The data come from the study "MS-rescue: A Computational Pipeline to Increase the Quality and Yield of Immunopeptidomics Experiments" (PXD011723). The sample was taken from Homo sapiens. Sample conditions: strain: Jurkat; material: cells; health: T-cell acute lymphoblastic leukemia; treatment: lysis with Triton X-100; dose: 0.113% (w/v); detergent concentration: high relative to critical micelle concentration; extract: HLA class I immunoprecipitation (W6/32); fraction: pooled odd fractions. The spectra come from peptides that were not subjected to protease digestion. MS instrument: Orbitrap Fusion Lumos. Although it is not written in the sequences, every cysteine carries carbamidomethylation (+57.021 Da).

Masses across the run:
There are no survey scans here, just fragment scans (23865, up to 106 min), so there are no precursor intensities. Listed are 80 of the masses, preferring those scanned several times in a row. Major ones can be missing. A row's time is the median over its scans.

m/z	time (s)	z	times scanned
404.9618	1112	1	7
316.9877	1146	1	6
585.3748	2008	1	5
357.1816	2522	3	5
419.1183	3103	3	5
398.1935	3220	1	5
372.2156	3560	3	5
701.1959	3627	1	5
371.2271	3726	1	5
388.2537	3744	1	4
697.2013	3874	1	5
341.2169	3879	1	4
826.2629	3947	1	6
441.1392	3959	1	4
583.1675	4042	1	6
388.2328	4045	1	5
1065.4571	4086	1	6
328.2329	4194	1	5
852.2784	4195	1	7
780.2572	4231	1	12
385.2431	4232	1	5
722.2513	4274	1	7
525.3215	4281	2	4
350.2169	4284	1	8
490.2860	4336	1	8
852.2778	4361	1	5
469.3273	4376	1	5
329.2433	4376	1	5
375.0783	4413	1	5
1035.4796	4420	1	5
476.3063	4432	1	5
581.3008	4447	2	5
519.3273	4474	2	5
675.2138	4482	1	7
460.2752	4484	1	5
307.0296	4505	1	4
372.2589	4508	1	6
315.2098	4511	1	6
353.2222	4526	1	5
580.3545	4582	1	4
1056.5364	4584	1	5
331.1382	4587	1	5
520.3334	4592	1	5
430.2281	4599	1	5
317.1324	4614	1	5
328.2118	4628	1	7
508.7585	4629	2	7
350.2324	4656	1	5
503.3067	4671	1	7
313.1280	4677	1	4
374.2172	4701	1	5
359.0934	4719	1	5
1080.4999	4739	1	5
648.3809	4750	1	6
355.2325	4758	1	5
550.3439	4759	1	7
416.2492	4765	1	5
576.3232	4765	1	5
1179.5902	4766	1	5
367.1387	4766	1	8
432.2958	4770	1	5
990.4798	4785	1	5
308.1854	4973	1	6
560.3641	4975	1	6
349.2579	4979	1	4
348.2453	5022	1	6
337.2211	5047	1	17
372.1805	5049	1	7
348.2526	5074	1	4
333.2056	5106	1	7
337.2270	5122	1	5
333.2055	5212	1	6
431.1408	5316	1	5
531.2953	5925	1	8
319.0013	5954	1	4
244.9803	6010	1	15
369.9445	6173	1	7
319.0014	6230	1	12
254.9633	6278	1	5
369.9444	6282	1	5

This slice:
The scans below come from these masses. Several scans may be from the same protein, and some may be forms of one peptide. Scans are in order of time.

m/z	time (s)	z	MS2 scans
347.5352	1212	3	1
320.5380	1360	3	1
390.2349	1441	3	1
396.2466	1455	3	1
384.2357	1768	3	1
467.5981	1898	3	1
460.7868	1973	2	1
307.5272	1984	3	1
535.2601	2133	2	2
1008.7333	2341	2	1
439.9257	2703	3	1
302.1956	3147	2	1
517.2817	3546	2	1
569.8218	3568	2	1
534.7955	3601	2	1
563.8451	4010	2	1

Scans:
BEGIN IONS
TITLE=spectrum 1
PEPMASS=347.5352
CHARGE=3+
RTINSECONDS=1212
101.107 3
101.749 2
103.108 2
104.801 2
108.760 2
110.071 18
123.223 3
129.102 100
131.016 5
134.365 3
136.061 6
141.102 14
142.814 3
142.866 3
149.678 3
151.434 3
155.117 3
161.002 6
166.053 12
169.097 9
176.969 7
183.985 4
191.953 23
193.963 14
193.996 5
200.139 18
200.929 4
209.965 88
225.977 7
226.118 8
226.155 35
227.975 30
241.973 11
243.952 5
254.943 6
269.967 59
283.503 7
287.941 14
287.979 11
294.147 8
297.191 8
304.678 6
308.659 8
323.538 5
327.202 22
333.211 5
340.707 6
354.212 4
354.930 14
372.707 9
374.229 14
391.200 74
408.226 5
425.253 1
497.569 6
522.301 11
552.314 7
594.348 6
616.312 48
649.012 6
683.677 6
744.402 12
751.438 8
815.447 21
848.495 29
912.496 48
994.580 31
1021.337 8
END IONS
Proposed sequence: KPAKPQPKM(+15.99)
P(correct): 99%
Could also be: none
From: YTH domain-containing family protein 1 (YTHDF1, Q9BYJ9)
Peak labels: 101.107 = a1, 166.053 = y1, 226.155 = b2, 294.147 = y2, 297.191 = b3, 308.659 = y5^2, 327.202 = y3-CH4SO, 340.707 = y6-CH4SO^2, 354.212 = internal KPQ, 372.707 = y6^2, 374.229 = b7^2, 391.200 = y3, 408.226 = y7^2, 425.253 = internal AKPQ, 522.301 = internal PAKPQ, 552.314 = y5-CH4SO, 616.312 = y5, 744.402 = y6, 815.447 = y7, 848.495 = y8-CH4SO, 912.496 = y8

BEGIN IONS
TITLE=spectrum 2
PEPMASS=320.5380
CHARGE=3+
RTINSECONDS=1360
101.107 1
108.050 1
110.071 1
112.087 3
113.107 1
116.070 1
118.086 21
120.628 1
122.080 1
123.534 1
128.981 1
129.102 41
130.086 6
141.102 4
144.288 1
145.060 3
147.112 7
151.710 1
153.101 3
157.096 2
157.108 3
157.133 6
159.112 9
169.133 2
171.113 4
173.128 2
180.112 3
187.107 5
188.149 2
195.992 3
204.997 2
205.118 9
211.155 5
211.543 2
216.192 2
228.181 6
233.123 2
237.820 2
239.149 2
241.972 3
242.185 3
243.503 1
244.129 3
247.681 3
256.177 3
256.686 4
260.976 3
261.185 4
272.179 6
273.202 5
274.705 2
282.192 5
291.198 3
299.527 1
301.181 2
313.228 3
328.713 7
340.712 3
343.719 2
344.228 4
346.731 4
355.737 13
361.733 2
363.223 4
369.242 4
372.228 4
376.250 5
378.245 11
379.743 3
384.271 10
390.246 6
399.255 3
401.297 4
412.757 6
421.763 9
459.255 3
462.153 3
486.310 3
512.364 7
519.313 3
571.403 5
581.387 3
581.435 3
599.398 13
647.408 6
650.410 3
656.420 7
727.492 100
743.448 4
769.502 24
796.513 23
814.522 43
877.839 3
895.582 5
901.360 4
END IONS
Proposed sequence: RVKKSGVSV
P(correct): 99%
Could also be: none
From: Zinc finger ZZ-type and EF-hand domain-containing protein 1 (ZZEF1, O43149)
Peak labels: 101.107 = K immonium, 112.087 = R-NH3 immonium, 118.086 = y1, 187.107 = y2-H2O, 205.118 = y2, 228.181 = a2, 239.149 = b2-NH3, 244.129 = internal SGV, 247.681 = b4-H2O^2, 256.177 = b2, 256.686 = b4^2, 291.198 = b5-H2O^2, 328.713 = b6^2, 344.228 = internal KKS, 369.242 = b7-H2O^2, 378.245 = b7^2, 384.271 = b3, 412.757 = b8-H2O^2, 421.763 = b8^2, 512.364 = b4, 571.403 = a5, 581.387 = b5-H2O, 599.398 = b5, 656.420 = b6

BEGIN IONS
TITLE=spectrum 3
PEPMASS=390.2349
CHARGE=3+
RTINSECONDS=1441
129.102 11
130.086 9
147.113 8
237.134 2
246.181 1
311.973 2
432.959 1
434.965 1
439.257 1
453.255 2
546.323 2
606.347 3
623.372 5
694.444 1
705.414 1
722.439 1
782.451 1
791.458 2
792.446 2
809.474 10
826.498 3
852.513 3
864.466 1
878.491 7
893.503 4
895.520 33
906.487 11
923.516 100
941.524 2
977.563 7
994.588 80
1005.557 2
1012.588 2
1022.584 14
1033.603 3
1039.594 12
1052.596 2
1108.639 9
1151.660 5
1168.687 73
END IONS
Proposed sequence: RVNPRVSNVK
P(correct): 99%
Could also be: none
From: DNA replication licensing factor MCM4 (MCM4, P33991)
Peak labels: 129.102 = y1-H2O, 130.086 = y1-NH3, 147.113 = y1, 246.181 = y2, 453.255 = b8-H2O^2, 546.323 = y5, 606.347 = b5-NH3, 623.372 = b5, 694.444 = a6, 705.414 = b6-NH3, 722.439 = b6, 782.451 = y7-NH3, 791.458 = b7-H2O, 792.446 = b7-NH3, 809.474 = b7, 895.520 = a8, 906.487 = b8-NH3, 923.516 = b8, 994.588 = a9, 1005.557 = b9-NH3, 1012.588 = y9, 1022.584 = b9, 1168.687 = p

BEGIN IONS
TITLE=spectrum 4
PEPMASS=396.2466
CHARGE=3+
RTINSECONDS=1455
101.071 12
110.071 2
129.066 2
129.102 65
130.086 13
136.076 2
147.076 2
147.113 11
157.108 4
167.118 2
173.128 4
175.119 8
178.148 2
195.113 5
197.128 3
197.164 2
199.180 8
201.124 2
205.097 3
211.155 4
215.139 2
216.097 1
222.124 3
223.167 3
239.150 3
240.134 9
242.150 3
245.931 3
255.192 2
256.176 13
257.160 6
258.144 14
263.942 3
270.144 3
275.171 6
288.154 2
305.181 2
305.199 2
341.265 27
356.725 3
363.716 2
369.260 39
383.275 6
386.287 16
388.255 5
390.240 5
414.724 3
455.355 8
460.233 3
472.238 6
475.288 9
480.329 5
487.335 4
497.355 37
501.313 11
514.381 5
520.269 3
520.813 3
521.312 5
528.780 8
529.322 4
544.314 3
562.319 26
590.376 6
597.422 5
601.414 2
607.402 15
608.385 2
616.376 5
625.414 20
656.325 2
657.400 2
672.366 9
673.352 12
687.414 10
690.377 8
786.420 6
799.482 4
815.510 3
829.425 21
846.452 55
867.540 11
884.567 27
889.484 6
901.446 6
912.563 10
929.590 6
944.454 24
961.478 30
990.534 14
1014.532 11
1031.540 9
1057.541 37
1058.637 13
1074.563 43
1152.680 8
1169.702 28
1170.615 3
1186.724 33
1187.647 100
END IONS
Proposed sequence: RVIKQSSLQK
P(correct): 99%
Could also be: none
From: Nucleolar GTP-binding protein 2 (GNL2, Q13823)
Peak labels: 101.071 = Q immonium, 129.102 = y1-H2O, 130.086 = y1-NH3, 147.113 = y1, 239.150 = b2-NH3, 256.176 = b2, 257.160 = y2-H2O, 258.144 = y2-NH3, 270.144 = internal SSL-H2O, 275.171 = y2, 288.154 = internal SSL, 341.265 = a3, 356.725 = b6^2, 369.260 = b3, 388.255 = y3, 390.240 = p-H2O^3, 475.288 = y4, 480.329 = b4-NH3, 497.355 = b4, 520.813 = b9^2, 544.314 = y5-H2O, 562.319 = y5, 597.422 = a5, 607.402 = b5-H2O, 608.385 = b5-NH3, 625.414 = b5, 672.366 = y6-H2O, 673.352 = y6-NH3, 690.377 = y6, 799.482 = b7, 884.567 = a8, 912.563 = b8, 1186.724 = p

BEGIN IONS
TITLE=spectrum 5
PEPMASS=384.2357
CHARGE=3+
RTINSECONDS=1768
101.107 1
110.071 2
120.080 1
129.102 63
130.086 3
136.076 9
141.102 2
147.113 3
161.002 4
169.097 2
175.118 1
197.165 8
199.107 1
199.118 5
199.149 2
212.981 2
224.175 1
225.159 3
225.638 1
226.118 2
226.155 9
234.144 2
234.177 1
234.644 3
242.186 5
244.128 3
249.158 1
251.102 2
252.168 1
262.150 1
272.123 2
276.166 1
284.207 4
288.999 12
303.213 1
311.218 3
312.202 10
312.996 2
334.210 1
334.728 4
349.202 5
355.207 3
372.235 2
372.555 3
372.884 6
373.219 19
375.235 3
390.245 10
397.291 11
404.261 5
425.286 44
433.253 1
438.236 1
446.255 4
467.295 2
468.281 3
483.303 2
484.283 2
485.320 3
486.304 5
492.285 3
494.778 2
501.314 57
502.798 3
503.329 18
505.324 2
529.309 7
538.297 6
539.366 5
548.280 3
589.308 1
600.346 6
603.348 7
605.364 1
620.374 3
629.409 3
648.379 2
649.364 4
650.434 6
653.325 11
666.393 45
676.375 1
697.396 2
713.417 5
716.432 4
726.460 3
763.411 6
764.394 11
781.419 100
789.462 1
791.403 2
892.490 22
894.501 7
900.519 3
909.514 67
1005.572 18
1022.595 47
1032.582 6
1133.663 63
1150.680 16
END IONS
Proposed sequence: KLKDYLRSK
P(correct): 99%
Could also be: none
From: Vacuolar protein sorting-associated protein 4A (VPS4A, Q9UN37)
Peak labels: 101.107 = a1, 129.102 = y1-H2O, 130.086 = y1-NH3, 136.076 = Y immonium, 147.113 = y1, 224.175 = b2-H2O, 225.159 = b2-NH3, 234.144 = y2, 234.644 = b4-NH3^2, 242.186 = b2, 244.128 = internal KD, 252.168 = y4^2, 372.235 = y3-H2O, 373.219 = y3-NH3, 390.245 = y3, 433.253 = internal YLR, 446.255 = y7-H2O^2, 467.295 = b4-H2O, 468.281 = b4-NH3, 485.320 = y4-H2O, 486.304 = y4-NH3, 502.798 = b8^2, 503.329 = y4, 548.280 = internal DYLR, 649.364 = y5-NH3, 666.393 = y5, 763.411 = y6-H2O, 764.394 = y6-NH3, 781.419 = y6, 892.490 = y7-NH3, 909.514 = y7, 1005.572 = y8-NH3, 1022.595 = y8

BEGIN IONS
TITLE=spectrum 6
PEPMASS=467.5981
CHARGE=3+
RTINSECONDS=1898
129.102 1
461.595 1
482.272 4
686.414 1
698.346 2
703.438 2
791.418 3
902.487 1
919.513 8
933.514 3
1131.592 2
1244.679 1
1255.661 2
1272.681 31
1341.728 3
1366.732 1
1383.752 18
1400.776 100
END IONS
Proposed sequence: RLPDSELMRRK
P(correct): 90%
Could also be: none
From: Protrudin (ZFYVE27, Q5T4F4)
Peak labels: 129.102 = y1-H2O, 461.595 = p-H2O^3, 482.272 = b4, 686.414 = y5-NH3, 698.346 = b6, 703.438 = y5, 902.487 = y7-NH3, 919.513 = y7, 1131.592 = y9, 1244.679 = y10, 1400.776 = p

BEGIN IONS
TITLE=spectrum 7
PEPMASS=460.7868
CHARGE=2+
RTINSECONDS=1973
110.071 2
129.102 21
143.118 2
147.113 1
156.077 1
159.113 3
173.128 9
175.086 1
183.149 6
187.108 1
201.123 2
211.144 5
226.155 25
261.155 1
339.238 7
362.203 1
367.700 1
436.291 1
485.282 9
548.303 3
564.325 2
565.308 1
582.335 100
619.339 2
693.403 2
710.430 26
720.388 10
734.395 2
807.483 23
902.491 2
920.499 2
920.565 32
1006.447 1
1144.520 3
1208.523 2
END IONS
Proposed sequence: LPKPPGRGV
P(correct): 99%
Could also be: none
From: F-box/LRR-repeat protein 6 (FBXL6, Q8N531)
Peak labels: 183.149 = a2, 211.144 = b2, 226.155 = internal PK, 339.238 = b3, 436.291 = b4, 485.282 = y5, 565.308 = y6-NH3, 582.335 = y6, 693.403 = y7-NH3, 710.430 = y7, 807.483 = y8, 920.565 = p

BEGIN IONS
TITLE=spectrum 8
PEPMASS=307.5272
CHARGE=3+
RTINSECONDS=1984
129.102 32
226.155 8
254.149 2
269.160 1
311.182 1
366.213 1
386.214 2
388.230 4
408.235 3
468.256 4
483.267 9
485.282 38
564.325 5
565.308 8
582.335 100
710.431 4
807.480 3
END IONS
Same neutral mass as scan 7, in a different charge state and at about the same time. Recurring here: that scan's y5, y6, y7 and y8.
Proposed sequence: LPKPPGRGV
P(correct): 99%
Could also be: none
From: F-box/LRR-repeat protein 6 (FBXL6, Q8N531)
Peak labels: 226.155 = internal PK, 311.182 = internal PGR, 388.230 = y4, 408.235 = internal PPGR, 468.256 = y5-NH3, 485.282 = y5, 565.308 = y6-NH3, 582.335 = y6, 710.431 = y7, 807.480 = y8

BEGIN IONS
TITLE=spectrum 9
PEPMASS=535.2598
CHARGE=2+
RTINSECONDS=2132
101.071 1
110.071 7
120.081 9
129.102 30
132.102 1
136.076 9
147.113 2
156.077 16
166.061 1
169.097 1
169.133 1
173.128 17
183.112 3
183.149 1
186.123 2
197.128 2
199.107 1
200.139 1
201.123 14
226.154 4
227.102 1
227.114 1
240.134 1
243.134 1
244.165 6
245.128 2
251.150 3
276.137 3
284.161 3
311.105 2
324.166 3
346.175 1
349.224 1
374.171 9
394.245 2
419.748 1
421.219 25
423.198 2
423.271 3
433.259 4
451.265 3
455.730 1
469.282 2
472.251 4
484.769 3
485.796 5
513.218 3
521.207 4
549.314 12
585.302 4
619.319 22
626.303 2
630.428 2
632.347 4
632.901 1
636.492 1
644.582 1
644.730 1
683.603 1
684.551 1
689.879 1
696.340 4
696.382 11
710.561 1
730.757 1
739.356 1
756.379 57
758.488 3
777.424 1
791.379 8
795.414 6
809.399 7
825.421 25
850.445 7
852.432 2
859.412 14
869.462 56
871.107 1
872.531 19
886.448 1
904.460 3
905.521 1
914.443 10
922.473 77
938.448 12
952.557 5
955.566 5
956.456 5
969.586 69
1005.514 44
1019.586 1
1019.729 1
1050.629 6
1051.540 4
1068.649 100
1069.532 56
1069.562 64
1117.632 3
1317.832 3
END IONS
Proposed sequence: (-17.03)-QVYM(+15.99)KPPAH
P(correct): 90%
Could also be: none
From: Vigilin (HDLBP, Q00341)
Peak labels: 101.071 = Q immonium, 110.071 = H immonium, 136.076 = Y immonium, 156.077 = y1, 183.112 = a2, 227.114 = y2, 324.166 = y3, 346.175 = a3, 374.171 = b3, 421.219 = y4, 521.207 = b4, 549.314 = y5, 585.302 = b5-CH4SO, 632.347 = y6-CH4SO, 795.414 = y7-CH4SO, 850.445 = b8-CH4SO, 859.412 = y7, 886.448 = a8, 914.443 = b8
Probably co-isolated: VPNQKRLTL [z=2] - 132.102 = y1, 197.128 = b2, 630.428 = y5, 758.488 = y6, 872.531 = y7, 969.586 = y8

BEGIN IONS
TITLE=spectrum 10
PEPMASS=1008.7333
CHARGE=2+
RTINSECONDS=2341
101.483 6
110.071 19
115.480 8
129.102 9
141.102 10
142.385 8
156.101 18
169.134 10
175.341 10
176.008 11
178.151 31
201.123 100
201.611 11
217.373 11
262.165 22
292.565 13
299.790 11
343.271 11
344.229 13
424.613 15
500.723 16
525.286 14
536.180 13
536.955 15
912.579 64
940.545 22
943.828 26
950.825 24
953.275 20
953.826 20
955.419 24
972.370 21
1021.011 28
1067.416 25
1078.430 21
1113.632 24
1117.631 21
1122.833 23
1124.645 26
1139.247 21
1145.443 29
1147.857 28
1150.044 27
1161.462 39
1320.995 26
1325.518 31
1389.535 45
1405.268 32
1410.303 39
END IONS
Proposed sequence: unknown

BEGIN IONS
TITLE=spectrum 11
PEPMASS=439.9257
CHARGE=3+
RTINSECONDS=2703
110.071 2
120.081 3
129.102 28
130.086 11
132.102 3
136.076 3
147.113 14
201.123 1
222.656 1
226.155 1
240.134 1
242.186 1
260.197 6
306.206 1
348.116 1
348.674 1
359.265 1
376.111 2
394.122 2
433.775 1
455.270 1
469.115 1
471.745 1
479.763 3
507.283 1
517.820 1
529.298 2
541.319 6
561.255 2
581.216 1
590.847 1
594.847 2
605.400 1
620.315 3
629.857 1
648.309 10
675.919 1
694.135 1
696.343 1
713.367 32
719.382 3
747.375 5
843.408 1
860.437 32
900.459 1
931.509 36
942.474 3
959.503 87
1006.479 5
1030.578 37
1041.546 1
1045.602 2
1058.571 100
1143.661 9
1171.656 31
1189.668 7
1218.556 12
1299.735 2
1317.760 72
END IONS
Proposed sequence: RIRDGDFVVLK
P(correct): 99%
Could also be: none
From: tRNA (adenine(58)-N(1))-methyltransferase non-catalytic subunit TRM6 (TRMT6, Q9UJA5)
Peak labels: 120.081 = F immonium, 129.102 = y1-H2O, 130.086 = y1-NH3, 147.113 = y1, 242.186 = y2-H2O, 260.197 = y2, 348.674 = b6-NH3^2, 359.265 = y3, 471.745 = b8-NH3^2, 541.319 = b4, 605.400 = y5, 696.343 = b6-NH3, 713.367 = b6, 843.408 = b7-NH3, 860.437 = b7, 931.509 = a8, 942.474 = b8-NH3, 959.503 = b8, 1030.578 = a9, 1041.546 = b9-NH3, 1058.571 = b9, 1143.661 = a10, 1171.656 = b10, 1317.760 = p

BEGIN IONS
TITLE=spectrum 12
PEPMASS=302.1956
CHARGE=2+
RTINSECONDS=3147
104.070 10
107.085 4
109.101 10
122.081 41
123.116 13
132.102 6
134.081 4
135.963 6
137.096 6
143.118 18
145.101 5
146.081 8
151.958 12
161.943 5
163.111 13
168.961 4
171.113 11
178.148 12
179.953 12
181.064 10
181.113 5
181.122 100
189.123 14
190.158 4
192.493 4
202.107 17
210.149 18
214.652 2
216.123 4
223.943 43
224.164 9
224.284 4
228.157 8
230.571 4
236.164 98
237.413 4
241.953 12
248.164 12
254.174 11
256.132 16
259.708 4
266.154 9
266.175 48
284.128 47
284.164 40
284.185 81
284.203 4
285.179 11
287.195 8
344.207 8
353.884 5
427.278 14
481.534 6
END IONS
Proposed sequence: unknown

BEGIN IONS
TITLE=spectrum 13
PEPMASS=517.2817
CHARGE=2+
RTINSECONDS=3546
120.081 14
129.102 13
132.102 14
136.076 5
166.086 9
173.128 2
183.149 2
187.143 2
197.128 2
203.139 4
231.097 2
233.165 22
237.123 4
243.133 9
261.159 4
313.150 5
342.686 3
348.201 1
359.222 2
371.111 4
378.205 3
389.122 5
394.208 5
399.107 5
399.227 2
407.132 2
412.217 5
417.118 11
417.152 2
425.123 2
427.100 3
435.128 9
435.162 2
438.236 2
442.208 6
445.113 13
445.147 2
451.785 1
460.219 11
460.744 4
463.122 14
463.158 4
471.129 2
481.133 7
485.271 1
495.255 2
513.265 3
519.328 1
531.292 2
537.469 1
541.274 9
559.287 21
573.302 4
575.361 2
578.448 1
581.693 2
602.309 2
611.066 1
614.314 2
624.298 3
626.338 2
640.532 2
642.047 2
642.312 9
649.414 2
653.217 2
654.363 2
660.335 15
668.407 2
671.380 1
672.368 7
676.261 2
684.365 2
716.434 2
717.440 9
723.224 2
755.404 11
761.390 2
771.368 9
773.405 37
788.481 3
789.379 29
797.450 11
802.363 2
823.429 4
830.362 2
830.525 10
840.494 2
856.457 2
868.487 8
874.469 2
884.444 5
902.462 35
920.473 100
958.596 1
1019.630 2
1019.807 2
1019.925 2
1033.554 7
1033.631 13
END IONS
Proposed sequence: LFTPNVTEL
P(correct): 98%
Could also be: none
From: Sodium-dependent neutral amino acid transporter B(0)AT1 (SLC6A19, Q695T7)
Peak labels: 120.081 = F immonium, 132.102 = y1, 233.165 = a2, 243.133 = y2-H2O, 261.159 = b2, 313.150 = internal TPN, 412.217 = internal TPNV, 460.219 = internal FTPN, 573.302 = b5, 654.363 = b6-H2O, 672.368 = b6, 755.404 = b7-H2O, 874.469 = a8, 884.444 = b8-H2O, 902.462 = b8, 920.473 = y8, 1033.554 = p

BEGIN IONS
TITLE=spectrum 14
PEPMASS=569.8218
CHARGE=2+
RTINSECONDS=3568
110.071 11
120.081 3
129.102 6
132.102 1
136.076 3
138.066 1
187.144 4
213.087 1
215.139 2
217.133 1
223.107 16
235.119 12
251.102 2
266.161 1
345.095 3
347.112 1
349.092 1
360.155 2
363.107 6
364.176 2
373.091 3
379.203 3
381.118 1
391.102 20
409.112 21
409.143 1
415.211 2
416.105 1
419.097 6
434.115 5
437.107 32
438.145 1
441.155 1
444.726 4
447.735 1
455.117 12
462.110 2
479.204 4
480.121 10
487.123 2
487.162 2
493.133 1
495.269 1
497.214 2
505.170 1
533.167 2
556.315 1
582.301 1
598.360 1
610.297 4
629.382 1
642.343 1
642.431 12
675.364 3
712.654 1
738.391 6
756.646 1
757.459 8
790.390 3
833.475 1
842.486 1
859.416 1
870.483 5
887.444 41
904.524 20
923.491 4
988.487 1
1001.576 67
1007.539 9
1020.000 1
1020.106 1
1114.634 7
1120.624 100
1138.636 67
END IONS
Proposed sequence: HPFDQRIIL
P(correct): 99%
Could also be: none
From: Bromodomain and WD repeat-containing protein 3 (BRWD3, Q6RI45)
Peak labels: 110.071 = H immonium, 120.081 = F immonium, 132.102 = y1, 235.119 = b2, 360.155 = internal PFD, 364.176 = b3-H2O, 447.735 = b7^2, 479.204 = b4-H2O, 495.269 = b8-H2O^2, 497.214 = b4, 642.431 = y5, 757.459 = y6, 904.524 = y7, 1001.576 = y8, 1007.539 = b8, 1138.636 = p
Probably co-isolated: SYPDFLHKM [z=2] - 251.102 = b2, 415.211 = y3, 675.364 = y5, 790.390 = y6, 887.444 = y7, 988.487 = b8

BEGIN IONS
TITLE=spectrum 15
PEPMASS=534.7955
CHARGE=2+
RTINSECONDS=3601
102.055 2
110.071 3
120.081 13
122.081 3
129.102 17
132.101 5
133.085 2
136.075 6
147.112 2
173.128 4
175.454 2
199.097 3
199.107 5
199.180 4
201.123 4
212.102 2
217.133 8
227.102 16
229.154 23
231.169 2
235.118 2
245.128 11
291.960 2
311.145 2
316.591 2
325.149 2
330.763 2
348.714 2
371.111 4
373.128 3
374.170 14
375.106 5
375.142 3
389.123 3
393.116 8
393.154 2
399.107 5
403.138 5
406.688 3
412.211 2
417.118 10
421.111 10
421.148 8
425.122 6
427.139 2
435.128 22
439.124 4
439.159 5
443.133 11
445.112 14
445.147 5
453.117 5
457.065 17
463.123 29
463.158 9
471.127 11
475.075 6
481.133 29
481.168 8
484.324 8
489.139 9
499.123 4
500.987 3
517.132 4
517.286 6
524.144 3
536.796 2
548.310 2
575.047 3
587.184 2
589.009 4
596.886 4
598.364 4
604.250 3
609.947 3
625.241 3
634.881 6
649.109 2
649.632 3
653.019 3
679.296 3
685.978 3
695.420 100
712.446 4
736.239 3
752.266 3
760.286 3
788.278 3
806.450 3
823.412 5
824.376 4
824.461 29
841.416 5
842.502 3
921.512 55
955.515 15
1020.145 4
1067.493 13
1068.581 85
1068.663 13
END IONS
Proposed sequence: FPEPNPRVI
P(correct): 99%
Could also be: none
From: Integrin alpha-4 (ITGA4, P13612)
Peak labels: 102.055 = E immonium, 120.081 = F immonium, 132.101 = y1, 217.133 = a2, 231.169 = y2, 245.128 = b2, 374.170 = b3, 484.324 = y4, 598.364 = y5, 695.420 = y6, 806.450 = y7-H2O, 824.461 = y7, 921.512 = y8, 1068.581 = p

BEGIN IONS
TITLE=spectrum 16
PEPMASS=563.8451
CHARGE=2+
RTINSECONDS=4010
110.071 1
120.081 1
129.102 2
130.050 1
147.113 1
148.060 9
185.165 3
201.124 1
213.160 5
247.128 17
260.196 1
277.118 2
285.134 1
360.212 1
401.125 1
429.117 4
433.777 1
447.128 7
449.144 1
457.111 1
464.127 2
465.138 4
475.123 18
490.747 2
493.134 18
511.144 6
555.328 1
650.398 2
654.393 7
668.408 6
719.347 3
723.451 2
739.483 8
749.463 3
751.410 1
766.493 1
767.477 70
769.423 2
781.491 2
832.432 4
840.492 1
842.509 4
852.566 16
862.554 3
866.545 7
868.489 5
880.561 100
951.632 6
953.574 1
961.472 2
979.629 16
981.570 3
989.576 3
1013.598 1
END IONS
Proposed sequence: IPRSITVLVE
P(correct): 99%
Could also be: none
From: DNA replication licensing factor MCM7 (MCM7, P33993)
Peak labels: 130.050 = y1-H2O, 148.060 = y1, 185.165 = internal VL-CO, 201.124 = internal SI, 213.160 = internal VL, 247.128 = y2, 360.212 = y3, 555.328 = p-NH3^2, 650.398 = b6-H2O, 654.393 = internal PRSITV, 668.408 = b6, 739.483 = a7, 749.463 = b7-H2O, 767.477 = b7, 852.566 = a8, 862.554 = b8-H2O, 880.561 = b8, 951.632 = a9, 979.629 = b9, 1013.598 = y9

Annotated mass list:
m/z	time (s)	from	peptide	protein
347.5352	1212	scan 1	KPAKPQPKM(+15.99)	YTHDF1
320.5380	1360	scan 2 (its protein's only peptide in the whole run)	RVKKSGVSV	ZZEF1 (rests on one peptide)
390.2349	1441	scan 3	RVNPRVSNVK	MCM4
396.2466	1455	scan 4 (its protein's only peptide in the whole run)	RVIKQSSLQK	GNL2 (rests on one peptide)
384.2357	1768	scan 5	KLKDYLRSK	VPS4A
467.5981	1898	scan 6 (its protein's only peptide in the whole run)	RLPDSELMRRK	ZFYVE27 (rests on one peptide)
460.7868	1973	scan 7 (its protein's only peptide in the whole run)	LPKPPGRGV	FBXL6 (rests on one peptide)
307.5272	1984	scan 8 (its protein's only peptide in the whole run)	LPKPPGRGV	FBXL6 (rests on one peptide)
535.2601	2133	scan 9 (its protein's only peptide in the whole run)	(-17.03)-QVYM(+15.99)KPPAH	HDLBP (rests on one peptide)
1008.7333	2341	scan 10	no label	-
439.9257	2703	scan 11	RIRDGDFVVLK	TRMT6
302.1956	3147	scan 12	no label	-
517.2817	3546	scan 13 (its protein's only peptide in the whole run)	LFTPNVTEL	SLC6A19 (rests on one peptide)
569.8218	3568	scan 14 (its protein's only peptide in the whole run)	HPFDQRIIL	BRWD3 (rests on one peptide)
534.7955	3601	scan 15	FPEPNPRVI	ITGA4
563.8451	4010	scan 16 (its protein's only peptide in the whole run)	IPRSITVLVE	MCM7 (rests on one peptide)